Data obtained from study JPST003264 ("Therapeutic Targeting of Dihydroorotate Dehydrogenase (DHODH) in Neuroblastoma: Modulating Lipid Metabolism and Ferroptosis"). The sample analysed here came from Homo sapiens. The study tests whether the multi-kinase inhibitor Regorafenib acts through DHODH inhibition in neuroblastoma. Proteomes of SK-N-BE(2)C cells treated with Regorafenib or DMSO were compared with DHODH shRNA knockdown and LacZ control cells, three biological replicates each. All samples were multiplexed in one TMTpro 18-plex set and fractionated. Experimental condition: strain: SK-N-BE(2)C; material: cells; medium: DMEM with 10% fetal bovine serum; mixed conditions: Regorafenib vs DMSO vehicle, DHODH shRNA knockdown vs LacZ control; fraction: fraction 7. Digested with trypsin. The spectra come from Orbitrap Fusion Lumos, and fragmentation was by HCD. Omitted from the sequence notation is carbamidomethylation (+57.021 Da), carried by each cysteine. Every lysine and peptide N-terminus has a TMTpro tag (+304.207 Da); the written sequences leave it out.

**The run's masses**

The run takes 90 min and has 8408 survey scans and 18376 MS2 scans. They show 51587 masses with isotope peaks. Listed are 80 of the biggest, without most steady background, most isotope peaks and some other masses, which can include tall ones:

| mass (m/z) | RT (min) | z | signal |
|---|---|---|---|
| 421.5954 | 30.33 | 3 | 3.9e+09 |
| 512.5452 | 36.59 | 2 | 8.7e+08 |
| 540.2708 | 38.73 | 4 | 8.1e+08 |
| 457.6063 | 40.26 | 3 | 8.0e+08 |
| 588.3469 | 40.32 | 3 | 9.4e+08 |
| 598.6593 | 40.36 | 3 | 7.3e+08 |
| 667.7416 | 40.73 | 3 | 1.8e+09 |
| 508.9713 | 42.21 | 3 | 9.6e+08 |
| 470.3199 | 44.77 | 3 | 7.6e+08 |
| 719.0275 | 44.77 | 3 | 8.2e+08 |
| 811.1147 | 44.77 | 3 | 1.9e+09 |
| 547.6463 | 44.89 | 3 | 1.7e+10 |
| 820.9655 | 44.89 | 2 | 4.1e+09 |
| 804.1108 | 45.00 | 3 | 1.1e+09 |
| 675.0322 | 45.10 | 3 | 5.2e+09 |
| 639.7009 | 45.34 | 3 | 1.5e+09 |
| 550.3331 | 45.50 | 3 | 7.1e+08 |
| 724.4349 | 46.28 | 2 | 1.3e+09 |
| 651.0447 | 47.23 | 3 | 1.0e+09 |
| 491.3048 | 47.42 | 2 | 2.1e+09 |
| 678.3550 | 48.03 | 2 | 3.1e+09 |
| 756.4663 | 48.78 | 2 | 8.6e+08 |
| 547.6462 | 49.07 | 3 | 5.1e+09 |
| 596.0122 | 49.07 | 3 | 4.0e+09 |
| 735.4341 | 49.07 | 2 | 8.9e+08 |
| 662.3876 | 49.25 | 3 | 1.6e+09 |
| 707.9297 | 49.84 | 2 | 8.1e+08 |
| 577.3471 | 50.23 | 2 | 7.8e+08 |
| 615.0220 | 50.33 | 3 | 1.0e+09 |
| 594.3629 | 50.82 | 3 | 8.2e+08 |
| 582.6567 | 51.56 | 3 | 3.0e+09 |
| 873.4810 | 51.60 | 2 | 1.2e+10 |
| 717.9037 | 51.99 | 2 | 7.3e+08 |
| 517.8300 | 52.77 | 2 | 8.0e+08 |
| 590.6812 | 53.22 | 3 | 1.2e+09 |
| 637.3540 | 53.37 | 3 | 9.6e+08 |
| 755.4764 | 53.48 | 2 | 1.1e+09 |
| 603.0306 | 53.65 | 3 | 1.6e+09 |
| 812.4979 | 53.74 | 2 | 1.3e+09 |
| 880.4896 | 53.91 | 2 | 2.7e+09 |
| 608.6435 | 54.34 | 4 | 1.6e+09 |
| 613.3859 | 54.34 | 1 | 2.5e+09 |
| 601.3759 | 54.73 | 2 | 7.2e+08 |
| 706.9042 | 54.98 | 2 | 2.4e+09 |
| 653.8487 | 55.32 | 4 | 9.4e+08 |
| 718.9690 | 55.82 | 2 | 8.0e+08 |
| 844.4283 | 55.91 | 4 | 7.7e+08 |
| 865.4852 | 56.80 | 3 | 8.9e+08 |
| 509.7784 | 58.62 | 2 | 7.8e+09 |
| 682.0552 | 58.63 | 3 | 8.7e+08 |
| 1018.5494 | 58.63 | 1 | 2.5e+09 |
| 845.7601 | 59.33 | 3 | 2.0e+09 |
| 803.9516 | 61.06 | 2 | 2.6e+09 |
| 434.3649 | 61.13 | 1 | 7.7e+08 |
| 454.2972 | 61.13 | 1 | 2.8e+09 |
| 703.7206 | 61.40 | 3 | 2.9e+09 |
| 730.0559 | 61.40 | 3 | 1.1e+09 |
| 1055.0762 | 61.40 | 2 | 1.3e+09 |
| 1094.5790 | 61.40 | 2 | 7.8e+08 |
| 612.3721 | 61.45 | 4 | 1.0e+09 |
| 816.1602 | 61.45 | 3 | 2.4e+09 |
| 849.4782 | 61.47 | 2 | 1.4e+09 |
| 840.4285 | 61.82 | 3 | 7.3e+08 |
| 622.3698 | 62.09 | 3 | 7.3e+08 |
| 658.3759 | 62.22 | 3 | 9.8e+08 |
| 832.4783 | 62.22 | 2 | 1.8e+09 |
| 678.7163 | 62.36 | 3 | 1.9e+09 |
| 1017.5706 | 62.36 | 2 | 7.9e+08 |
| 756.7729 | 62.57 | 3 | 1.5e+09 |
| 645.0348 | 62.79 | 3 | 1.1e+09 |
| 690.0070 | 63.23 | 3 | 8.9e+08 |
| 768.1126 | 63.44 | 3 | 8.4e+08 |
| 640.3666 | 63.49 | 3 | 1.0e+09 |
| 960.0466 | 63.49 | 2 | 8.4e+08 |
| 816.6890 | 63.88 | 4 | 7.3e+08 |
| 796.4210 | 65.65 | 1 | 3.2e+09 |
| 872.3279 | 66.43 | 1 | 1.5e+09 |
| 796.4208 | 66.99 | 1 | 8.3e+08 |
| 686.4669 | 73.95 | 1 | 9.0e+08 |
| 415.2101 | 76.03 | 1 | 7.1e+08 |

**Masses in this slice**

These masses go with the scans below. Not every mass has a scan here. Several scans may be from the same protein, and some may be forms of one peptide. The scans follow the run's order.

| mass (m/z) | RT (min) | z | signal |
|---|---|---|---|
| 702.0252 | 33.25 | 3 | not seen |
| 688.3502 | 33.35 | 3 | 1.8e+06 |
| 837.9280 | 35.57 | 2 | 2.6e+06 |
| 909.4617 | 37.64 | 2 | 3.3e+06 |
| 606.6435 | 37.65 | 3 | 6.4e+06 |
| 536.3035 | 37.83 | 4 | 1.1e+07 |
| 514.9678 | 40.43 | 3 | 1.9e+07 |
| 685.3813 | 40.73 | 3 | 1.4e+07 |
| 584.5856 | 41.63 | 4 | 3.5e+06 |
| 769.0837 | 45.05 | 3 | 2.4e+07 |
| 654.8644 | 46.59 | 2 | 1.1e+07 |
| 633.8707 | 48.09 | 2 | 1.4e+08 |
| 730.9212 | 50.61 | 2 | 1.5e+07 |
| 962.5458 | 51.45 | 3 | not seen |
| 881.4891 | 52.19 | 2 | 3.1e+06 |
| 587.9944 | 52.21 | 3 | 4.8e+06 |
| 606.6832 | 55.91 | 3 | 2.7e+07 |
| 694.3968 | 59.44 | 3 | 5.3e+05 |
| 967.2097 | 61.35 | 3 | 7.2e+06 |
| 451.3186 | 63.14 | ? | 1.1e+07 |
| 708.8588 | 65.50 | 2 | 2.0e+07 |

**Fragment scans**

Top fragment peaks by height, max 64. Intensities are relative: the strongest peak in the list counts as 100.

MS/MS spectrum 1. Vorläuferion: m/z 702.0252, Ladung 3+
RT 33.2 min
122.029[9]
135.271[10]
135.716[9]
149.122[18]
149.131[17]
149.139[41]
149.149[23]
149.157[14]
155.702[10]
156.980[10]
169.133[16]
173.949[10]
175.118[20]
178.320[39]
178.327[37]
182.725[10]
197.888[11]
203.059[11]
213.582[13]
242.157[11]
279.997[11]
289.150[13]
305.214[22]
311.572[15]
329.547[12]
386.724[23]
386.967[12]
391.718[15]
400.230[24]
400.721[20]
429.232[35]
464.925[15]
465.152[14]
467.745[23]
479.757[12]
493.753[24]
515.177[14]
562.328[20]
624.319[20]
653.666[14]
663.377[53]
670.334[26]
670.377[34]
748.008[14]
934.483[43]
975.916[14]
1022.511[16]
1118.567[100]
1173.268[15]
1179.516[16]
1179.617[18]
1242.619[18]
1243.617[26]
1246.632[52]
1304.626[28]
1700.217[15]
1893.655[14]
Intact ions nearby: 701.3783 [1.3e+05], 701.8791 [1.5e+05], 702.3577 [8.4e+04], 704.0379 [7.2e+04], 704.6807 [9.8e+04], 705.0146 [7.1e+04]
Call: WATHGEPSPVNSHPQR (secure)
From: Glutamine--fructose-6-phosphate aminotransferase [isomerizing] 1 (GFPT1, Q06210)
Assignments:
122.029[9] = n/a
135.271[10] = n/a
135.716[9] = n/a
149.122[18] = n/a
149.131[17] = n/a
149.139[41] = n/a
149.149[23] = n/a
149.157[14] = n/a
155.702[10] = n/a
156.980[10] = n/a
169.133[16] = n/a
173.949[10] = n/a
175.118[20] = y1
178.320[39] = n/a
178.327[37] = n/a
182.725[10] = n/a
197.888[11] = n/a
203.059[11] = n/a
213.582[13] = n/a
242.157[11] = n/a
279.997[11] = n/a
289.150[13] = n/a
305.214[22] = whole tag
311.572[15] = n/a
329.547[12] = n/a
386.724[23] = n/a
386.967[12] = n/a
391.718[15] = b4-H2O++
400.230[24] = y3
400.721[20] = b4++
429.232[35] = b5++
464.925[15] = n/a
465.152[14] = n/a
467.745[23] = y8++
479.757[12] = n/a
493.753[24] = b6++
515.177[14] = n/a
562.328[20] = b2
624.319[20] = y5
653.666[14] = n/a
663.377[53] = b3
670.334[26] = n/a
670.377[34] = n/a
748.008[14] = n/a
934.483[43] = y8
975.916[14] = n/a
1022.511[16] = n/a
1118.567[100] = y10
1173.268[15] = n/a
1179.516[16] = n/a
1179.617[18] = n/a
1242.619[18] = n/a
1243.617[26] = n/a
1246.632[52] = n/a
1304.626[28] = y12
1700.217[15] = n/a
1893.655[14] = n/a

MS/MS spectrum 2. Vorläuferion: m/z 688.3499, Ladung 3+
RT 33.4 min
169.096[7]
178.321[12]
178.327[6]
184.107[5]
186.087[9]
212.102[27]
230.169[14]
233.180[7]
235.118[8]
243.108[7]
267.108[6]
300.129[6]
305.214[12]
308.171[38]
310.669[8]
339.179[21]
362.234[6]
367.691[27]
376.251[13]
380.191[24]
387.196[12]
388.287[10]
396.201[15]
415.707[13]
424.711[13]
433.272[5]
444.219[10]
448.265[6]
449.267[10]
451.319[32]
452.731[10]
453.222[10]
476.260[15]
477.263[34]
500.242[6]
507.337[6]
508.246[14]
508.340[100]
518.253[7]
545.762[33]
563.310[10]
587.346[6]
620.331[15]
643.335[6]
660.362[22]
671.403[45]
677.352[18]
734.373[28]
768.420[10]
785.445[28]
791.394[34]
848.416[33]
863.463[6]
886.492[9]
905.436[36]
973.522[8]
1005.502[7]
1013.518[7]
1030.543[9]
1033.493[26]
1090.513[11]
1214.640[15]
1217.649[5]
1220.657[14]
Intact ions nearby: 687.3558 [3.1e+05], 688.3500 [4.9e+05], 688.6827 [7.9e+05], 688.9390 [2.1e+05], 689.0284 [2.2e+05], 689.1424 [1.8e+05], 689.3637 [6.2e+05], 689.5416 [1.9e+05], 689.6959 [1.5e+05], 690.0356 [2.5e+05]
Call: GSGGGGGGGGQGSTNYGK (secure)
From: Isoform 3 of Heterogeneous nuclear ribonucleoprotein A/B (HNRNPAB, Q99729-3)
Assignments:
169.096[7] = n/a
178.321[12] = n/a
178.327[6] = n/a
184.107[5] = n/a
186.087[9] = internal GQ
212.102[27] = n/a
230.169[14] = n/a
233.180[7] = n/a
235.118[8] = n/a
243.108[7] = internal GGQ
267.108[6] = n/a
300.129[6] = internal GGGQ
305.214[12] = whole tag
308.171[38] = n/a
310.669[8] = n/a
339.179[21] = n/a
362.234[6] = b1
367.691[27] = n/a
376.251[13] = n/a
380.191[24] = n/a
387.196[12] = n/a
388.287[10] = n/a
396.201[15] = n/a
415.707[13] = n/a
424.711[13] = n/a
433.272[5] = n/a
444.219[10] = n/a
448.265[6] = n/a
449.267[10] = b2
451.319[32] = y1
452.731[10] = n/a
453.222[10] = n/a
476.260[15] = n/a
477.263[34] = n/a
500.242[6] = n/a
507.337[6] = n/a
508.246[14] = n/a
508.340[100] = y2
518.253[7] = n/a
545.762[33] = n/a
563.310[10] = b4
587.346[6] = n/a
620.331[15] = b5
643.335[6] = n/a
660.362[22] = n/a
671.403[45] = y3
677.352[18] = b6
734.373[28] = b7
768.420[10] = y4-NH3
785.445[28] = y4
791.394[34] = b8
848.416[33] = b9
863.463[6] = n/a
886.492[9] = y5
905.436[36] = b10
973.522[8] = y6
1005.502[7] = a11
1013.518[7] = y7-NH3
1030.543[9] = y7
1033.493[26] = b11
1090.513[11] = b12
1214.640[15] = n/a
1217.649[5] = n/a
1220.657[14] = n/a

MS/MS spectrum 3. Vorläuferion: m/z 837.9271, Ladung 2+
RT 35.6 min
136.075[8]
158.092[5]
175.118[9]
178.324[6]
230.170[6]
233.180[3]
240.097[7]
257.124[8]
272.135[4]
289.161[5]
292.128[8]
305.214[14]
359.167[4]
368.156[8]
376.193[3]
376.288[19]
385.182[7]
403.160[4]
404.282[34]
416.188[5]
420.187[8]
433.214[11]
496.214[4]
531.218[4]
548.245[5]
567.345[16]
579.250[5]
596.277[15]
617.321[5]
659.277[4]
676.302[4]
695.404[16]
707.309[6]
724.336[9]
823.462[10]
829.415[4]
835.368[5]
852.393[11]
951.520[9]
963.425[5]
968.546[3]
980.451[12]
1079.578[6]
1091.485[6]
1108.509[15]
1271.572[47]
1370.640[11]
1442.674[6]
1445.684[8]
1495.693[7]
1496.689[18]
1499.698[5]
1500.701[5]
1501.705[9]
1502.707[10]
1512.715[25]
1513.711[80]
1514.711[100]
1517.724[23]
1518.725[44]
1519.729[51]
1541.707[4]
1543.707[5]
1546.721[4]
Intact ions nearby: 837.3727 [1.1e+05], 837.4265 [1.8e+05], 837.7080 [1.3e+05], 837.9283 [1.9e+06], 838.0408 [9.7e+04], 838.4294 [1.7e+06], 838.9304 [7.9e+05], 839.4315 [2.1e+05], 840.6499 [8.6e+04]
Call: VYQQQQYGSGGR (secure)
From: Isoform 3 of Heterogeneous nuclear ribonucleoprotein A/B (HNRNPAB, Q99729-3) (or a close relative)
Assignments:
136.075[8] = imm Y
158.092[5] = y1-NH3
175.118[9] = y1
178.324[6] = n/a
230.170[6] = n/a
233.180[3] = n/a
240.097[7] = n/a
257.124[8] = n/a
272.135[4] = y3-NH3
289.161[5] = y3
292.128[8] = n/a
305.214[14] = whole tag
359.167[4] = y4-NH3
368.156[8] = n/a
376.193[3] = y4
376.288[19] = a1
385.182[7] = internal QQQ
403.160[4] = n/a
404.282[34] = b1
416.188[5] = y5-NH3
420.187[8] = internal YQQ
433.214[11] = y5
496.214[4] = n/a
531.218[4] = n/a
548.245[5] = internal YQQQ
567.345[16] = b2
579.250[5] = y6-NH3
596.277[15] = y6
617.321[5] = n/a
659.277[4] = n/a
676.302[4] = n/a
695.404[16] = b3
707.309[6] = y7-NH3
724.336[9] = y7
823.462[10] = b4
829.415[4] = precursor-NH3++
835.368[5] = y8-NH3
852.393[11] = y8
951.520[9] = b5
963.425[5] = y9-NH3
968.546[3] = n/a
980.451[12] = y9
1079.578[6] = b6
1091.485[6] = y10-NH3
1108.509[15] = y10
1271.572[47] = y11
1370.640[11] = n/a
1442.674[6] = n/a
1445.684[8] = n/a
1495.693[7] = n/a
1496.689[18] = n/a
1499.698[5] = n/a
1500.701[5] = n/a
1501.705[9] = n/a
1502.707[10] = n/a
1512.715[25] = n/a
1513.711[80] = n/a
1514.711[100] = n/a
1517.724[23] = n/a
1518.725[44] = n/a
1519.729[51] = n/a
1541.707[4] = n/a
1543.707[5] = n/a
1546.721[4] = n/a

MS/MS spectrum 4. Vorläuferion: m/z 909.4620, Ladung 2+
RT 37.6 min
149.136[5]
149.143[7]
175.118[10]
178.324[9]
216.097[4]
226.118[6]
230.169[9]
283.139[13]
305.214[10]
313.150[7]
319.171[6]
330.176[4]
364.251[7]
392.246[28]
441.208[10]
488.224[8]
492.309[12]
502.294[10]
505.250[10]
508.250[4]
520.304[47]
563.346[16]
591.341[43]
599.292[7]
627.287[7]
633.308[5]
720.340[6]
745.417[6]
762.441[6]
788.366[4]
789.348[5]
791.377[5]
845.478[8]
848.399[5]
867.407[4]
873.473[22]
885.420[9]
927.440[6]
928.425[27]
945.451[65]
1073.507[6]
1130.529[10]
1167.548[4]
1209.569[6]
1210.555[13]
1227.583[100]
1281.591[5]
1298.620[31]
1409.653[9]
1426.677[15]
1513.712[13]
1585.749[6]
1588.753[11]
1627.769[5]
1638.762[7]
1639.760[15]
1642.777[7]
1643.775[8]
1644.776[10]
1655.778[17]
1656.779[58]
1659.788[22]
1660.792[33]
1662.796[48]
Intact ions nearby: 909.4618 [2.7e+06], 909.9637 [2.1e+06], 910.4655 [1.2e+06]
Call: SQAPGQPGASQWGSR (secure)
From: DAZ-associated protein 1 (DAZAP1, Q96EP5)
Assignments:
149.136[5] = n/a
149.143[7] = n/a
175.118[10] = y1
178.324[9] = n/a
216.097[4] = internal SQ
226.118[6] = internal QP
230.169[9] = n/a
283.139[13] = internal PGQ
305.214[10] = whole tag
313.150[7] = internal PGAS
319.171[6] = y3
330.176[4] = n/a
364.251[7] = a1
392.246[28] = b1
441.208[10] = internal PGASQ
488.224[8] = y4-NH3
492.309[12] = a2
502.294[10] = b2-H2O
505.250[10] = y4
508.250[4] = internal PGQPGA
520.304[47] = b2
563.346[16] = a3
591.341[43] = b3
599.292[7] = n/a
627.287[7] = internal PGASQW
633.308[5] = y5
720.340[6] = y6
745.417[6] = b5
762.441[6] = n/a
788.366[4] = n/a
789.348[5] = n/a
791.377[5] = y7
845.478[8] = a6
848.399[5] = y8
867.407[4] = n/a
873.473[22] = b6
885.420[9] = n/a
927.440[6] = y9-H2O
928.425[27] = y9-NH3
945.451[65] = y9
1073.507[6] = y10
1130.529[10] = y11
1167.548[4] = n/a
1209.569[6] = y12-H2O
1210.555[13] = y12-NH3
1227.583[100] = y12
1281.591[5] = y13-NH3
1298.620[31] = y13
1409.653[9] = y14-NH3
1426.677[15] = y14
1513.712[13] = n/a
1585.749[6] = n/a
1588.753[11] = n/a
1627.769[5] = n/a
1638.762[7] = n/a
1639.760[15] = n/a
1642.777[7] = n/a
1643.775[8] = n/a
1644.776[10] = n/a
1655.778[17] = n/a
1656.779[58] = n/a
1659.788[22] = n/a
1660.792[33] = n/a
1662.796[48] = n/a

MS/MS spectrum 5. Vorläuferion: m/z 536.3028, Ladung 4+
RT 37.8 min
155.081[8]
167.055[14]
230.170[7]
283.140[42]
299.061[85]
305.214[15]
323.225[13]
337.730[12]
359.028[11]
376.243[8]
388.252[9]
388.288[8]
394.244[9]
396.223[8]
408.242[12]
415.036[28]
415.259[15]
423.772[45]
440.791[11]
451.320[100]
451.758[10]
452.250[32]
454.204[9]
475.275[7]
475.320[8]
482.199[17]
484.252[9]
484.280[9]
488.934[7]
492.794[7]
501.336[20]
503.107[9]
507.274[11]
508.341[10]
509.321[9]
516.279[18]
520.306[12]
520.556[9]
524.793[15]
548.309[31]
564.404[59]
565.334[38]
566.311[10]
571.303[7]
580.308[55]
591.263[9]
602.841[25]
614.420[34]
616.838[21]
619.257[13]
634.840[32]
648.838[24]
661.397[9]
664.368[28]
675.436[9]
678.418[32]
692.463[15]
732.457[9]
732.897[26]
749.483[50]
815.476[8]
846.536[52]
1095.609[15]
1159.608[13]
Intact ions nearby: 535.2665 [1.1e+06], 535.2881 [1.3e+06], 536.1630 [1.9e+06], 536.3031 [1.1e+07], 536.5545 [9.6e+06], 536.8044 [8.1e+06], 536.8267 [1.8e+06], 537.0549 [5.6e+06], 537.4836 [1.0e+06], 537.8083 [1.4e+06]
Call: M(ox)LLHSEQHPGQLK (secure)
From: Pyrroline-5-carboxylate reductase 1, mitochondrial (PYCR1, P32322)
Assignments:
155.081[8] = internal PG
167.055[14] = n/a
230.170[7] = n/a
283.140[42] = internal PGQ
299.061[85] = n/a
305.214[15] = whole tag
323.225[13] = n/a
337.730[12] = n/a
359.028[11] = n/a
376.243[8] = n/a
388.252[9] = n/a
388.288[8] = n/a
394.244[9] = n/a
396.223[8] = internal PGQL
408.242[12] = b4++
415.036[28] = n/a
415.259[15] = y5-NH3++
423.772[45] = y5++
440.791[11] = n/a
451.320[100] = y1
451.758[10] = b5++
452.250[32] = b1
454.204[9] = n/a
475.275[7] = n/a
475.320[8] = n/a
482.199[17] = internal HSEQ
484.252[9] = b10+++
484.280[9] = n/a
488.934[7] = y10+++
492.794[7] = n/a
501.336[20] = b2-CH4SO
503.107[9] = n/a
507.274[11] = b6-H2O++
508.341[10] = n/a
509.321[9] = n/a
516.279[18] = b6++
520.306[12] = precursor-CH4SO++++
520.556[9] = precursor-CH4SO++++ isotope
524.793[15] = n/a
548.309[31] = n/a
564.404[59] = y2
565.334[38] = b2
566.311[10] = n/a
571.303[7] = b7-H2O++
580.308[55] = b7++
591.263[9] = n/a
602.841[25] = n/a
614.420[34] = b3-CH4SO
616.838[21] = n/a
619.257[13] = n/a
634.840[32] = n/a
648.838[24] = b8++
661.397[9] = n/a
664.368[28] = y9++
675.436[9] = y3-NH3
678.418[32] = b3
692.463[15] = y3
732.457[9] = y4-NH3
732.897[26] = y10++
749.483[50] = y4
815.476[8] = b4
846.536[52] = y5
1095.609[15] = b7-CH4SO
1159.608[13] = b7

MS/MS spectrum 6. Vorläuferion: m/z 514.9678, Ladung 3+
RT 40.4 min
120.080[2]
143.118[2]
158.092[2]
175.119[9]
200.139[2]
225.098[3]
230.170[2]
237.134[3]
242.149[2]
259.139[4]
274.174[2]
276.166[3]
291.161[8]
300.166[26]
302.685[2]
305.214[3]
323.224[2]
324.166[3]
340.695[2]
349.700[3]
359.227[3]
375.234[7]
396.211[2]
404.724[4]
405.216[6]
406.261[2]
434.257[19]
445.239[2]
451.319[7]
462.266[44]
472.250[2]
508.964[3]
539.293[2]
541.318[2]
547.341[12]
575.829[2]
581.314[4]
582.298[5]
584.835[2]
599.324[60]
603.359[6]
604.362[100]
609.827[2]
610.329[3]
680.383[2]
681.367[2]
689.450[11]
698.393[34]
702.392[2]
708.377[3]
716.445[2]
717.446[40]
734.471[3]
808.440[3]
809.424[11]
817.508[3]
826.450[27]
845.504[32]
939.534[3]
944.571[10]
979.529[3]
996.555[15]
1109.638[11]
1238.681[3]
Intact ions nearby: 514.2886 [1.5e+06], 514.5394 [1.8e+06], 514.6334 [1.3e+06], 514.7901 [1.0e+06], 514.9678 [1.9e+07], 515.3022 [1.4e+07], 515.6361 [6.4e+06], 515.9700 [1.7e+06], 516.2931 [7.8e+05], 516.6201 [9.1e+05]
Call: ELGIQVHSVTR (secure)
From: Probable ATP-dependent RNA helicase DDX27 (DDX27, Q96GQ7)
Assignments:
120.080[2] = n/a
143.118[2] = n/a
158.092[2] = y1-NH3
175.119[9] = y1
200.139[2] = n/a
225.098[3] = internal HS
230.170[2] = n/a
237.134[3] = internal VH
242.149[2] = internal IQ
259.139[4] = y2-NH3
274.174[2] = n/a
276.166[3] = y2
291.161[8] = y5-H2O++
300.166[26] = y5++
302.685[2] = n/a
305.214[3] = whole tag
323.224[2] = n/a
324.166[3] = internal VHS
340.695[2] = y6-H2O++
349.700[3] = y6++
359.227[3] = n/a
375.234[7] = y3
396.211[2] = n/a
404.724[4] = y7-H2O++
405.216[6] = y7-NH3++
406.261[2] = a1
434.257[19] = b1
445.239[2] = y4-NH3
451.319[7] = n/a
462.266[44] = y4
472.250[2] = n/a
508.964[3] = precursor-H2O+++
539.293[2] = n/a
541.318[2] = b7++
547.341[12] = b2
575.829[2] = b8-H2O++
581.314[4] = y5-H2O
582.298[5] = y5-NH3
584.835[2] = b8++
599.324[60] = y5
603.359[6] = n/a
604.362[100] = b3
609.827[2] = n/a
610.329[3] = n/a
680.383[2] = y6-H2O
681.367[2] = y6-NH3
689.450[11] = a4
698.393[34] = y6
702.392[2] = n/a
708.377[3] = n/a
716.445[2] = n/a
717.446[40] = b4
734.471[3] = n/a
808.440[3] = y7-H2O
809.424[11] = y7-NH3
817.508[3] = a5
826.450[27] = y7
845.504[32] = b5
939.534[3] = y8
944.571[10] = b6
979.529[3] = y9-NH3
996.555[15] = y9
1109.638[11] = y10
1238.681[3] = n/a

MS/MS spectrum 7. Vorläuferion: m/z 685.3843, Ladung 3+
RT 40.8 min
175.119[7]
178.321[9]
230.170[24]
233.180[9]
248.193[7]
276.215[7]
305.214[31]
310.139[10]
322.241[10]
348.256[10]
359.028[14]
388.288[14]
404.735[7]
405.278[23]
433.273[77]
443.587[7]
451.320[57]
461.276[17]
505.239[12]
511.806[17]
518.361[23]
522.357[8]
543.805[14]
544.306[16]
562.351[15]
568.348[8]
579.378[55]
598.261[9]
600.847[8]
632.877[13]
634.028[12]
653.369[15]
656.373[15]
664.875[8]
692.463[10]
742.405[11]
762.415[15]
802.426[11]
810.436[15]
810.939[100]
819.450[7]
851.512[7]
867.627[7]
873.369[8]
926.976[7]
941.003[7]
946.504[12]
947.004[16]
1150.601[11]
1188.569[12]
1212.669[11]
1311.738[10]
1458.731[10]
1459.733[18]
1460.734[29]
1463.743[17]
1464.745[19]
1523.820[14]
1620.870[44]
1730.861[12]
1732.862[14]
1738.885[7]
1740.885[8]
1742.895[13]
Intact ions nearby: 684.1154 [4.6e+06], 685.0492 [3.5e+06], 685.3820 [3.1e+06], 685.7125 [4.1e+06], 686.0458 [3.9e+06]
Call: unknown

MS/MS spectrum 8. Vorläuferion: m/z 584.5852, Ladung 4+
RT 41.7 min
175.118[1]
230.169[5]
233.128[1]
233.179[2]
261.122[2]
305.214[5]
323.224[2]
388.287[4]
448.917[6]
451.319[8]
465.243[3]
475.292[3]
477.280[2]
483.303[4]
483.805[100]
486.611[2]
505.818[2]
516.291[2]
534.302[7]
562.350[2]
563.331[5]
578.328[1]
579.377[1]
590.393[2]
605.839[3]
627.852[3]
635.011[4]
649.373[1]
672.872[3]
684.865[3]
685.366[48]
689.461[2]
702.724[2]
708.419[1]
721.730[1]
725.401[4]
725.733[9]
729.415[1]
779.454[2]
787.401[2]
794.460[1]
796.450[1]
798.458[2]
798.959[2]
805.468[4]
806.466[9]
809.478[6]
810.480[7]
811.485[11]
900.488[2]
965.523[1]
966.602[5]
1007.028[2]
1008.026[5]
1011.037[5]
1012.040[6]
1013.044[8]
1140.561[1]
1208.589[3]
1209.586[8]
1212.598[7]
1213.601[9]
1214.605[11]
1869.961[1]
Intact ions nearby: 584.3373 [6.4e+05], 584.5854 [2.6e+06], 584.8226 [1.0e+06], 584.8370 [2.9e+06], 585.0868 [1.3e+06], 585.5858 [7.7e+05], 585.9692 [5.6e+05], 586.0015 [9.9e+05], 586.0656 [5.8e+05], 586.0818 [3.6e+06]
Call: CLKDEDPYVRK (secure)
From: AP-2 complex subunit beta (AP2B1, P63010) (or a close relative)
Assignments:
175.118[1] = n/a
230.169[5] = n/a
233.128[1] = internal PY-CO
233.179[2] = n/a
261.122[2] = internal PY
305.214[5] = whole tag
323.224[2] = n/a
388.287[4] = n/a
448.917[6] = n/a
451.319[8] = y1
465.243[3] = b1
475.292[3] = y5-NH3++
477.280[2] = n/a
483.303[4] = n/a
483.805[100] = y5++
486.611[2] = n/a
505.818[2] = b3++
516.291[2] = internal PYVR
534.302[7] = n/a
562.350[2] = n/a
563.331[5] = b4++
578.328[1] = b2
579.377[1] = n/a
590.393[2] = y2-NH3
605.839[3] = y7++
627.852[3] = b5++
635.011[4] = n/a
649.373[1] = n/a
672.872[3] = n/a
684.865[3] = n/a
685.366[48] = b6++
689.461[2] = y3-NH3
702.724[2] = n/a
708.419[1] = n/a
721.730[1] = n/a
725.401[4] = n/a
725.733[9] = n/a
729.415[1] = n/a
779.454[2] = n/a
787.401[2] = n/a
794.460[1] = n/a
796.450[1] = n/a
798.458[2] = n/a
798.959[2] = n/a
805.468[4] = n/a
806.466[9] = n/a
809.478[6] = n/a
810.480[7] = n/a
811.485[11] = n/a
900.488[2] = n/a
965.523[1] = n/a
966.602[5] = y5
1007.028[2] = n/a
1008.026[5] = n/a
1011.037[5] = n/a
1012.040[6] = n/a
1013.044[8] = n/a
1140.561[1] = n/a
1208.589[3] = n/a
1209.586[8] = n/a
1212.598[7] = n/a
1213.601[9] = n/a
1214.605[11] = n/a
1869.961[1] = n/a

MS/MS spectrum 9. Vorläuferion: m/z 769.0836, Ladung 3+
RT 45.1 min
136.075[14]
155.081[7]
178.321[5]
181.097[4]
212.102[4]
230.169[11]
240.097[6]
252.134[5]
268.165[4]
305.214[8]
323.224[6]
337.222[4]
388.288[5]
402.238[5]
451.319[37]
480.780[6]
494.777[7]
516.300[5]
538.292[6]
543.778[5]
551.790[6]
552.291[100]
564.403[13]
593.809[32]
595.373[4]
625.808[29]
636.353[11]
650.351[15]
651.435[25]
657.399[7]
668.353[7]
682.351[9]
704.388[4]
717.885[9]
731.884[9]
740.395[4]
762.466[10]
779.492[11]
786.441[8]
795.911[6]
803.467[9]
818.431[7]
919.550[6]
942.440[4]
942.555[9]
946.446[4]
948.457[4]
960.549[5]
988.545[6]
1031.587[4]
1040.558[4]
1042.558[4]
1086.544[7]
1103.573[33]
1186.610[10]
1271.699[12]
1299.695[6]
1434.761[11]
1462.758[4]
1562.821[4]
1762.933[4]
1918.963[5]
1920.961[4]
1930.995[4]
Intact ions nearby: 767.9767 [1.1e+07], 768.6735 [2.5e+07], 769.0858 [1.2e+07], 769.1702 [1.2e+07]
Call: RNVEGQDM(ox)LYQSLK (secure)
From: AP-2 complex subunit beta (AP2B1, P63010) (or a close relative)
Assignments:
136.075[14] = imm Y
155.081[7] = n/a
178.321[5] = n/a
181.097[4] = n/a
212.102[4] = n/a
230.169[11] = n/a
240.097[6] = n/a
252.134[5] = n/a
268.165[4] = n/a
305.214[8] = whole tag
323.224[6] = n/a
337.222[4] = n/a
388.288[5] = n/a
402.238[5] = b4++
451.319[37] = y1
480.780[6] = n/a
494.777[7] = b6++
516.300[5] = n/a
538.292[6] = n/a
543.778[5] = b7-NH3++
551.790[6] = n/a
552.291[100] = b7++
564.403[13] = y2
593.809[32] = n/a
595.373[4] = n/a
625.808[29] = b8++
636.353[11] = n/a
650.351[15] = y8-H2O++
651.435[25] = y3
657.399[7] = b3-NH3
668.353[7] = n/a
682.351[9] = b9++
704.388[4] = n/a
717.885[9] = n/a
731.884[9] = n/a
740.395[4] = n/a
762.466[10] = y4-NH3
779.492[11] = y4
786.441[8] = b4-NH3
795.911[6] = n/a
803.467[9] = b4
818.431[7] = n/a
919.550[6] = n/a
942.440[4] = n/a
942.555[9] = y5
946.446[4] = n/a
948.457[4] = n/a
960.549[5] = a6
988.545[6] = b6
1031.587[4] = n/a
1040.558[4] = n/a
1042.558[4] = n/a
1086.544[7] = b7-NH3
1103.573[33] = b7
1186.610[10] = b8-CH4SO
1271.699[12] = n/a
1299.695[6] = y8-H2O
1434.761[11] = n/a
1462.758[4] = b10-CH4SO
1562.821[4] = n/a
1762.933[4] = n/a
1918.963[5] = n/a
1920.961[4] = n/a
1930.995[4] = n/a

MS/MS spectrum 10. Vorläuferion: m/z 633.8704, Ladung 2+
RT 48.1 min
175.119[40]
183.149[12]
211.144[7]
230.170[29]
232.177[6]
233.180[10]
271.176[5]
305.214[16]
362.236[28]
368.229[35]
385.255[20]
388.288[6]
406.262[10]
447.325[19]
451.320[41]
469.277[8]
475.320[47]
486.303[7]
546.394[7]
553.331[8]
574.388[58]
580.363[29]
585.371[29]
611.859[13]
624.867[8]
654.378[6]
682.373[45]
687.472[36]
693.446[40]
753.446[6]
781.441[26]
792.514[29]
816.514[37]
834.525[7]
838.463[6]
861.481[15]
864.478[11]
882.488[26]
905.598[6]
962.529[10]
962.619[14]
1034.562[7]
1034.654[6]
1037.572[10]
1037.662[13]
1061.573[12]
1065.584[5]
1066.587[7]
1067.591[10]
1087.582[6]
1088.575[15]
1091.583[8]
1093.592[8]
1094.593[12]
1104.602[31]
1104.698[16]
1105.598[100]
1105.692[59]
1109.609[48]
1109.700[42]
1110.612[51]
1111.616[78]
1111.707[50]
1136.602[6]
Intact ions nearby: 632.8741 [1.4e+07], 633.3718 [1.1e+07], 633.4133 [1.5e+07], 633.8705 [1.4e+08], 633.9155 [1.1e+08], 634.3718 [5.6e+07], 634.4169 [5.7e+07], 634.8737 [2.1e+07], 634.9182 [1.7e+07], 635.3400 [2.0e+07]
Call: TFEVTPIR (secure)
From: Delta(14)-sterol reductase LBR (LBR, Q14739)
Assignments:
175.119[40] = y1
183.149[12] = n/a
211.144[7] = n/a
230.170[29] = n/a
232.177[6] = n/a
233.180[10] = n/a
271.176[5] = y2-NH3
305.214[16] = whole tag
362.236[28] = n/a
368.229[35] = y3-NH3
385.255[20] = y3
388.288[6] = n/a
406.262[10] = b1
447.325[19] = n/a
451.320[41] = n/a
469.277[8] = y4-NH3
475.320[47] = n/a
486.303[7] = y4
546.394[7] = n/a
553.331[8] = b2
574.388[58] = n/a
580.363[29] = n/a
585.371[29] = y5
611.859[13] = n/a
624.867[8] = precursor-H2O++
654.378[6] = a3
682.373[45] = b3
687.472[36] = n/a
693.446[40] = n/a
753.446[6] = a4
781.441[26] = b4
792.514[29] = n/a
816.514[37] = n/a
834.525[7] = n/a
838.463[6] = n/a
861.481[15] = y7
864.478[11] = b5-H2O
882.488[26] = b5
905.598[6] = n/a
962.529[10] = n/a
962.619[14] = n/a
1034.562[7] = n/a
1034.654[6] = n/a
1037.572[10] = n/a
1037.662[13] = n/a
1061.573[12] = n/a
1065.584[5] = n/a
1066.587[7] = n/a
1067.591[10] = n/a
1087.582[6] = n/a
1088.575[15] = n/a
1091.583[8] = n/a
1093.592[8] = n/a
1094.593[12] = n/a
1104.602[31] = n/a
1104.698[16] = n/a
1105.598[100] = n/a
1105.692[59] = n/a
1109.609[48] = n/a
1109.700[42] = n/a
1110.612[51] = n/a
1111.616[78] = n/a
1111.707[50] = n/a
1136.602[6] = n/a

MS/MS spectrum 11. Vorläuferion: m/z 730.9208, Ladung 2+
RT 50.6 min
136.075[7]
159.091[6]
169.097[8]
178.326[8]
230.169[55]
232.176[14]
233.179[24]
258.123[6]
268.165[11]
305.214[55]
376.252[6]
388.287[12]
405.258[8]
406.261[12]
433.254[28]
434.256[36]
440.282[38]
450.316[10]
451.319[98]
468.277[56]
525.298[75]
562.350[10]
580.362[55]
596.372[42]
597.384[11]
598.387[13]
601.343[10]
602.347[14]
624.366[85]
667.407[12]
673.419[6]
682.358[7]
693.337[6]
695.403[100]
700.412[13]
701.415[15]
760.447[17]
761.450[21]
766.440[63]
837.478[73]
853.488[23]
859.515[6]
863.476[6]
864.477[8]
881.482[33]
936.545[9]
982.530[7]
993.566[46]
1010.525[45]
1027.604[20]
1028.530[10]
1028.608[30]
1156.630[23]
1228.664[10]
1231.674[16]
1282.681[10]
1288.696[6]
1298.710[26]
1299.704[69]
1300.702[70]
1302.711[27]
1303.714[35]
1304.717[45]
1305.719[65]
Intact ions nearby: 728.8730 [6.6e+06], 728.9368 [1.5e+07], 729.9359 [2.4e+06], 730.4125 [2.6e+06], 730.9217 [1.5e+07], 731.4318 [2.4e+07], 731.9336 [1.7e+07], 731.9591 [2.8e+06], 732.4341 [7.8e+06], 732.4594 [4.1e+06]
Call: YGVAWEK (secure)
From: Delta(14)-sterol reductase LBR (LBR, Q14739)
Assignments:
136.075[7] = imm Y
159.091[6] = imm W
169.097[8] = n/a
178.326[8] = n/a
230.169[55] = n/a
232.176[14] = n/a
233.179[24] = n/a
258.123[6] = internal AW
268.165[11] = n/a
305.214[55] = whole tag
376.252[6] = n/a
388.287[12] = n/a
405.258[8] = n/a
406.261[12] = n/a
433.254[28] = n/a
434.256[36] = n/a
440.282[38] = a1
450.316[10] = n/a
451.319[98] = y1
468.277[56] = b1
525.298[75] = b2
562.350[10] = y2-H2O
580.362[55] = y2
596.372[42] = a3
597.384[11] = n/a
598.387[13] = n/a
601.343[10] = n/a
602.347[14] = n/a
624.366[85] = b3
667.407[12] = a4
673.419[6] = n/a
682.358[7] = n/a
693.337[6] = n/a
695.403[100] = b4
700.412[13] = n/a
701.415[15] = n/a
760.447[17] = n/a
761.450[21] = n/a
766.440[63] = y3
837.478[73] = y4
853.488[23] = a5
859.515[6] = n/a
863.476[6] = b5-H2O
864.477[8] = n/a
881.482[33] = b5
936.545[9] = y5
982.530[7] = a6
993.566[46] = y6
1010.525[45] = b6
1027.604[20] = n/a
1028.530[10] = n/a
1028.608[30] = n/a
1156.630[23] = n/a
1228.664[10] = n/a
1231.674[16] = n/a
1282.681[10] = n/a
1288.696[6] = n/a
1298.710[26] = n/a
1299.704[69] = n/a
1300.702[70] = n/a
1302.711[27] = n/a
1303.714[35] = n/a
1304.717[45] = n/a
1305.719[65] = n/a

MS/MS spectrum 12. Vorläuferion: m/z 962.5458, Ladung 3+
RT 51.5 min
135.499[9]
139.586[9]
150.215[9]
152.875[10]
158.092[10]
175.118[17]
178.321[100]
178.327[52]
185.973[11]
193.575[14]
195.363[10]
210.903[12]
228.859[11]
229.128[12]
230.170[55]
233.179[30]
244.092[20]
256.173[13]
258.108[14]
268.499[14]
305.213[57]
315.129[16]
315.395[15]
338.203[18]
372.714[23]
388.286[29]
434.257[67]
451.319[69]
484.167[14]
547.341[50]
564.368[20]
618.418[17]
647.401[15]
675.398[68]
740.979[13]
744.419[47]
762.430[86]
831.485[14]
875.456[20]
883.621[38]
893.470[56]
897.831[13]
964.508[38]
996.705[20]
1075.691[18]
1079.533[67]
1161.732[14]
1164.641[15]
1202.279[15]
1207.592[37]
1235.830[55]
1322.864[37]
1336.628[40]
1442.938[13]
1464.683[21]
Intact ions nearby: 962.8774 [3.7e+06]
Call: ELQSMADQEQVSPAAIKK (secure)
From: Pyrroline-5-carboxylate reductase 1, mitochondrial (PYCR1, P32322)
Assignments:
135.499[9] = n/a
139.586[9] = n/a
150.215[9] = n/a
152.875[10] = n/a
158.092[10] = n/a
175.118[17] = n/a
178.321[100] = n/a
178.327[52] = n/a
185.973[11] = n/a
193.575[14] = n/a
195.363[10] = n/a
210.903[12] = n/a
228.859[11] = n/a
229.128[12] = n/a
230.170[55] = n/a
233.179[30] = n/a
244.092[20] = internal DQ
256.173[13] = n/a
258.108[14] = internal QE
268.499[14] = n/a
305.213[57] = whole tag
315.129[16] = internal ADQ
315.395[15] = n/a
338.203[18] = n/a
372.714[23] = n/a
388.286[29] = n/a
434.257[67] = b1
451.319[69] = y1
484.167[14] = n/a
547.341[50] = b2
564.368[20] = n/a
618.418[17] = y6++
647.401[15] = a3
675.398[68] = b3
740.979[13] = n/a
744.419[47] = b4-H2O
762.430[86] = b4
831.485[14] = n/a
875.456[20] = b5-H2O
883.621[38] = y2
893.470[56] = b5
897.831[13] = n/a
964.508[38] = b6
996.705[20] = y3
1075.691[18] = n/a
1079.533[67] = b7
1161.732[14] = n/a
1164.641[15] = n/a
1202.279[15] = n/a
1207.592[37] = b8
1235.830[55] = y6
1322.864[37] = y7
1336.628[40] = b9
1442.938[13] = n/a
1464.683[21] = b10

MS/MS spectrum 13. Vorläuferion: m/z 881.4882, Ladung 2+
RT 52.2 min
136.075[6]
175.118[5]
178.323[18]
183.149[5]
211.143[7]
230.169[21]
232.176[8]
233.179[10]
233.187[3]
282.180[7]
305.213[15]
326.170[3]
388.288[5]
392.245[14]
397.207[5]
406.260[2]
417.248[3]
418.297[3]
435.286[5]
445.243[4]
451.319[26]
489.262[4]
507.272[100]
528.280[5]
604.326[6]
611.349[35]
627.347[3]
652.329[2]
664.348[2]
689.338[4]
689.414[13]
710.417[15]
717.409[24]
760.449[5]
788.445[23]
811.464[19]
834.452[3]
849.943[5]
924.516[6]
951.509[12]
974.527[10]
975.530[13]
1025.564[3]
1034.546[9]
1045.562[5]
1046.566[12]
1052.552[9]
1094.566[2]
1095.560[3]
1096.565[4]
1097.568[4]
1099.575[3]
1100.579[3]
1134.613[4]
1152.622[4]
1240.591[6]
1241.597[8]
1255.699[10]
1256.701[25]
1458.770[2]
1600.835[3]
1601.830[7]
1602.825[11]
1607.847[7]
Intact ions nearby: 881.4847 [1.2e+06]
Call: SDPLAYTVCK (secure)
From: Histone-lysine N-methyltransferase SMYD3 (SMYD3, Q9H7B4)
Assignments:
136.075[6] = imm Y
175.118[5] = n/a
178.323[18] = n/a
183.149[5] = internal PL-CO
211.143[7] = internal PL
230.169[21] = n/a
232.176[8] = n/a
233.179[10] = n/a
233.187[3] = n/a
282.180[7] = internal PLA
305.213[15] = whole tag
326.170[3] = internal DPL
388.288[5] = n/a
392.245[14] = b1
397.207[5] = internal DPLA
406.260[2] = n/a
417.248[3] = n/a
418.297[3] = n/a
435.286[5] = n/a
445.243[4] = internal PLAY
451.319[26] = y1
489.262[4] = b2-H2O
507.272[100] = b2
528.280[5] = n/a
604.326[6] = b3
611.349[35] = y2
627.347[3] = n/a
652.329[2] = n/a
664.348[2] = n/a
689.338[4] = n/a
689.414[13] = a4
710.417[15] = y3
717.409[24] = b4
760.449[5] = a5
788.445[23] = b5
811.464[19] = y4
834.452[3] = n/a
849.943[5] = n/a
924.516[6] = n/a
951.509[12] = b6
974.527[10] = y5
975.530[13] = n/a
1025.564[3] = n/a
1034.546[9] = b7-H2O
1045.562[5] = y6
1046.566[12] = n/a
1052.552[9] = b7
1094.566[2] = n/a
1095.560[3] = n/a
1096.565[4] = n/a
1097.568[4] = n/a
1099.575[3] = n/a
1100.579[3] = n/a
1134.613[4] = n/a
1152.622[4] = n/a
1240.591[6] = n/a
1241.597[8] = n/a
1255.699[10] = y8
1256.701[25] = n/a
1458.770[2] = n/a
1600.835[3] = n/a
1601.830[7] = n/a
1602.825[11] = n/a
1607.847[7] = n/a

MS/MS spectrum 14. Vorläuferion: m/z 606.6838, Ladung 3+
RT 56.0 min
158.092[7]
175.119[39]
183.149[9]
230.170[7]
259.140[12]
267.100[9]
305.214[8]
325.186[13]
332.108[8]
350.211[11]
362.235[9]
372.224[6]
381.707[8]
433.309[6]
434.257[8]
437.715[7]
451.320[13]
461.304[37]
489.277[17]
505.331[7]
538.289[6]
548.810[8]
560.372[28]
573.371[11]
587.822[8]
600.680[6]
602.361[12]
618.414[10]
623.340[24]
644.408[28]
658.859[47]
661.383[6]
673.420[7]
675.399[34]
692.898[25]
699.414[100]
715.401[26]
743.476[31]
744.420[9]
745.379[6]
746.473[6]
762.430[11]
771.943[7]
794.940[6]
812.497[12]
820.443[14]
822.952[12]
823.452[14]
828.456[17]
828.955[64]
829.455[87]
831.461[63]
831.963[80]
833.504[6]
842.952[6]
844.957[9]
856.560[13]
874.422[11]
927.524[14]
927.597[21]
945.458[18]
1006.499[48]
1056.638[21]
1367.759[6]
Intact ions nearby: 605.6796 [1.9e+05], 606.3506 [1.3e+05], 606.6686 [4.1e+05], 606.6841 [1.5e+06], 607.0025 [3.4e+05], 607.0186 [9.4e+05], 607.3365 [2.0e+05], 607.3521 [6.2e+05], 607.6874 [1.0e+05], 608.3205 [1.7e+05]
Call: EGDREAIVAALLTR (secure)
From: Probable ATP-dependent RNA helicase DDX27 (DDX27, Q96GQ7)
Assignments:
158.092[7] = y1-NH3
175.119[39] = y1
183.149[9] = n/a
230.170[7] = n/a
259.140[12] = y2-NH3
267.100[9] = n/a
305.214[8] = whole tag
325.186[13] = n/a
332.108[8] = n/a
350.211[11] = n/a
362.235[9] = n/a
372.224[6] = y3-NH3
381.707[8] = b4++
433.309[6] = n/a
434.257[8] = b1
437.715[7] = b5-NH3++
451.320[13] = n/a
461.304[37] = n/a
489.277[17] = n/a
505.331[7] = n/a
538.289[6] = b7++
548.810[8] = n/a
560.372[28] = n/a
573.371[11] = y5
587.822[8] = b8++
600.680[6] = precursor-H2O+++
602.361[12] = n/a
618.414[10] = n/a
623.340[24] = b9++
644.408[28] = y6
658.859[47] = b10++
661.383[6] = n/a
673.420[7] = n/a
675.399[34] = n/a
692.898[25] = y13++
699.414[100] = n/a
715.401[26] = b11++
743.476[31] = y7
744.420[9] = n/a
745.379[6] = b4-NH3
746.473[6] = n/a
762.430[11] = n/a
771.943[7] = b12++
794.940[6] = n/a
812.497[12] = n/a
820.443[14] = n/a
822.952[12] = n/a
823.452[14] = n/a
828.456[17] = n/a
828.955[64] = n/a
829.455[87] = n/a
831.461[63] = n/a
831.963[80] = n/a
833.504[6] = n/a
842.952[6] = n/a
844.957[9] = n/a
856.560[13] = y8
874.422[11] = b5-NH3
927.524[14] = n/a
927.597[21] = y9
945.458[18] = b6-NH3
1006.499[48] = n/a
1056.638[21] = y10
1367.759[6] = y13-NH3

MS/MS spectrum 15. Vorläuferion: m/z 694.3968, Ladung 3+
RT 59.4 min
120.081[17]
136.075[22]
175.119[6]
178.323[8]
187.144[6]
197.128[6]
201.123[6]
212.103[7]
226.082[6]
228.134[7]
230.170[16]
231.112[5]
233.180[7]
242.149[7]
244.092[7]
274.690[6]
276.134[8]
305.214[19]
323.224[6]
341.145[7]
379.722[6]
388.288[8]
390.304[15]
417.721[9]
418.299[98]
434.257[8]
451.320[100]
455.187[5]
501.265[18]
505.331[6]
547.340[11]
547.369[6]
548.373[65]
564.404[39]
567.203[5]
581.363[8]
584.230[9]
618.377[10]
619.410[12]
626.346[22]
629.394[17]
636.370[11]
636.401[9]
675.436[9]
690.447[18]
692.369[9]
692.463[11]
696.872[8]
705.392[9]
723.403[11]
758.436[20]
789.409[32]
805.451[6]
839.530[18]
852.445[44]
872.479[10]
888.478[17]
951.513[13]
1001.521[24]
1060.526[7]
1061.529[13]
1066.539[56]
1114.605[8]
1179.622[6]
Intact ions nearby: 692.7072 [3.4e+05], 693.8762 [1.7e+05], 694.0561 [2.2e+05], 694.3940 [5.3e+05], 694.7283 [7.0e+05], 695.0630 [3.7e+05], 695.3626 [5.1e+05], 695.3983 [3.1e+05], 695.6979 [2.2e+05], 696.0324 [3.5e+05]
Call: IPNENELQFQIK (secure)
From: AP-2 complex subunit beta (AP2B1, P63010)
Assignments:
120.081[17] = imm F
136.075[22] = n/a
175.119[6] = n/a
178.323[8] = n/a
187.144[6] = n/a
197.128[6] = n/a
201.123[6] = n/a
212.103[7] = n/a
226.082[6] = n/a
228.134[7] = n/a
230.170[16] = n/a
231.112[5] = n/a
233.180[7] = n/a
242.149[7] = n/a
244.092[7] = n/a
274.690[6] = n/a
276.134[8] = n/a
305.214[19] = whole tag
323.224[6] = n/a
341.145[7] = internal PNE
379.722[6] = n/a
388.288[8] = n/a
390.304[15] = a1
417.721[9] = n/a
418.299[98] = b1
434.257[8] = n/a
451.320[100] = y1
455.187[5] = internal PNEN
501.265[18] = n/a
505.331[6] = n/a
547.340[11] = n/a
547.369[6] = n/a
548.373[65] = n/a
564.404[39] = y2
567.203[5] = n/a
581.363[8] = n/a
584.230[9] = internal PNENE
618.377[10] = n/a
619.410[12] = n/a
626.346[22] = n/a
629.394[17] = b3
636.370[11] = n/a
636.401[9] = n/a
675.436[9] = y3-NH3
690.447[18] = n/a
692.369[9] = n/a
692.463[11] = y3
696.872[8] = n/a
705.392[9] = n/a
723.403[11] = n/a
758.436[20] = b4
789.409[32] = n/a
805.451[6] = n/a
839.530[18] = y4
852.445[44] = n/a
872.479[10] = b5
888.478[17] = n/a
951.513[13] = n/a
1001.521[24] = b6
1060.526[7] = n/a
1061.529[13] = n/a
1066.539[56] = n/a
1114.605[8] = b7
1179.622[6] = n/a

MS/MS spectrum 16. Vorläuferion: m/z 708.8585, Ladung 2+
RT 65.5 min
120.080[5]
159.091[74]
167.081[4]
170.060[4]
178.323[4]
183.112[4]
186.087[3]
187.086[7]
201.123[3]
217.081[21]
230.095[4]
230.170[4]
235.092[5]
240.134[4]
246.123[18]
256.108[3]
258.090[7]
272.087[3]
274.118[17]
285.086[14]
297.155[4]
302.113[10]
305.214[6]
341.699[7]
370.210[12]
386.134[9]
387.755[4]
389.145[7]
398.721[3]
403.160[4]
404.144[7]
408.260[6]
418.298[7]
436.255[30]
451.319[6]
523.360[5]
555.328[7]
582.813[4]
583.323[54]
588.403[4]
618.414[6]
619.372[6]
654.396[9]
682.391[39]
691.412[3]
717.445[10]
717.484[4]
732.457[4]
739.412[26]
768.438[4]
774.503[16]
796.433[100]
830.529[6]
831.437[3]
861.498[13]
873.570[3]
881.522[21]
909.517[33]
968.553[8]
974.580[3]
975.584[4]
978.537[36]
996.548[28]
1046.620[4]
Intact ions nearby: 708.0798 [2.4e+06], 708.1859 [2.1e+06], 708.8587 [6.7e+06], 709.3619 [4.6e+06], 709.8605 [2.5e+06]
Call: MFVGGLSWDT (secure)
From: Isoform 3 of Heterogeneous nuclear ribonucleoprotein A/B (HNRNPAB, Q99729-3) (or a close relative)
Assignments:
120.080[5] = imm F
159.091[74] = imm W
167.081[4] = n/a
170.060[4] = n/a
178.323[4] = n/a
183.112[4] = internal LS-H2O
186.087[3] = n/a
187.086[7] = n/a
201.123[3] = internal LS
217.081[21] = y2-H2O
230.095[4] = n/a
230.170[4] = n/a
235.092[5] = y2
240.134[4] = n/a
246.123[18] = internal SW-CO
256.108[3] = internal SW-H2O
258.090[7] = n/a
272.087[3] = n/a
274.118[17] = internal SW
285.086[14] = n/a
297.155[4] = n/a
302.113[10] = internal WD
305.214[6] = whole tag
341.699[7] = n/a
370.210[12] = n/a
386.134[9] = n/a
387.755[4] = n/a
389.145[7] = internal SWD
398.721[3] = n/a
403.160[4] = y3-H2O
404.144[7] = n/a
408.260[6] = a1
418.298[7] = n/a
436.255[30] = b1
451.319[6] = n/a
523.360[5] = n/a
555.328[7] = a2
582.813[4] = n/a
583.323[54] = b2
588.403[4] = n/a
618.414[6] = n/a
619.372[6] = n/a
654.396[9] = a3
682.391[39] = b3
691.412[3] = n/a
717.445[10] = n/a
717.484[4] = n/a
732.457[4] = n/a
739.412[26] = b4
768.438[4] = a5
774.503[16] = n/a
796.433[100] = b5
830.529[6] = n/a
831.437[3] = n/a
861.498[13] = n/a
873.570[3] = n/a
881.522[21] = a6
909.517[33] = b6
968.553[8] = a7
974.580[3] = n/a
975.584[4] = n/a
978.537[36] = b7-H2O
996.548[28] = b7
1046.620[4] = n/a

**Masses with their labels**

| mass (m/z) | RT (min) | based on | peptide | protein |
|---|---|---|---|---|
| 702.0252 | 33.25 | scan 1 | WATHGEPSPVNSHPQR | GFPT1 |
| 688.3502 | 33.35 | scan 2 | GSGGGGGGGGQGSTNYGK | HNRNPAB |
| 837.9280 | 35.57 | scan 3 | VYQQQQYGSGGR | HNRNPAB (or a close relative) |
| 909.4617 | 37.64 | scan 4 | SQAPGQPGASQWGSR | DAZAP1 |
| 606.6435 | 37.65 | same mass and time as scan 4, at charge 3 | SQAPGQPGASQWGSR | DAZAP1 |
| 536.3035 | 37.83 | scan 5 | M(ox)LLHSEQHPGQLK | PYCR1 |
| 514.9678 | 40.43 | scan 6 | ELGIQVHSVTR | DDX27 |
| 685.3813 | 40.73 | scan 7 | no label | - |
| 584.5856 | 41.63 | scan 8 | CLKDEDPYVRK | AP2B1 (or a close relative) |
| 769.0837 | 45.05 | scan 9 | RNVEGQDM(ox)LYQSLK | AP2B1 (or a close relative) |
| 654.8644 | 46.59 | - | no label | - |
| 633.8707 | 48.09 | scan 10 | TFEVTPIR | LBR |
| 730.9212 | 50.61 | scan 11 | YGVAWEK | LBR |
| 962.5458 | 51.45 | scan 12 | ELQSMADQEQVSPAAIKK | PYCR1 |
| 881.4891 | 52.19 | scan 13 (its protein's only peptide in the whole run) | SDPLAYTVCK | SMYD3 (rests on one peptide) |
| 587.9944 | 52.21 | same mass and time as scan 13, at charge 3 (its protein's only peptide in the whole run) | SDPLAYTVCK | SMYD3 (rests on one peptide) |
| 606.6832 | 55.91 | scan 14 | EGDREAIVAALLTR | DDX27 |
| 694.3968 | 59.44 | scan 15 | IPNENELQFQIK | AP2B1 |
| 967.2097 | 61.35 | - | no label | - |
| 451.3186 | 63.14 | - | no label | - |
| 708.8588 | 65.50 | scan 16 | MFVGGLSWDT | HNRNPAB (or a close relative) |

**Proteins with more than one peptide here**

- Scans 2, 3 and 16: 3 peptides of Isoform 3 of Heterogeneous nuclear ribonucleoprotein A/B (HNRNPAB, Q99729-3). These scans cover residues 72-81, 234-245 and 254-271 of its 285 residues. 2 of the peptides could also come from a close relative.
- Scans 5 and 12: 2 peptides of Pyrroline-5-carboxylate reductase 1, mitochondrial (PYCR1, P32322). These scans cover residues 216-228 and 267-284 of its 319 residues.
- Scans 6 and 14: 2 peptides of Probable ATP-dependent RNA helicase DDX27 (DDX27, Q96GQ7). These scans cover residues 269-279 and 416-429 of its 765 residues.
- Scans 8, 9 and 15: 3 peptides of AP-2 complex subunit beta (AP2B1, P63010). These scans cover residues 129-139, 844-855 and 879-892 of its 937 residues. 2 of the peptides could also come from a close relative.
- Scans 10 and 11: 2 peptides of Delta(14)-sterol reductase LBR (LBR, Q14739). These scans cover residues 196-203 and 595-601 of its 615 residues.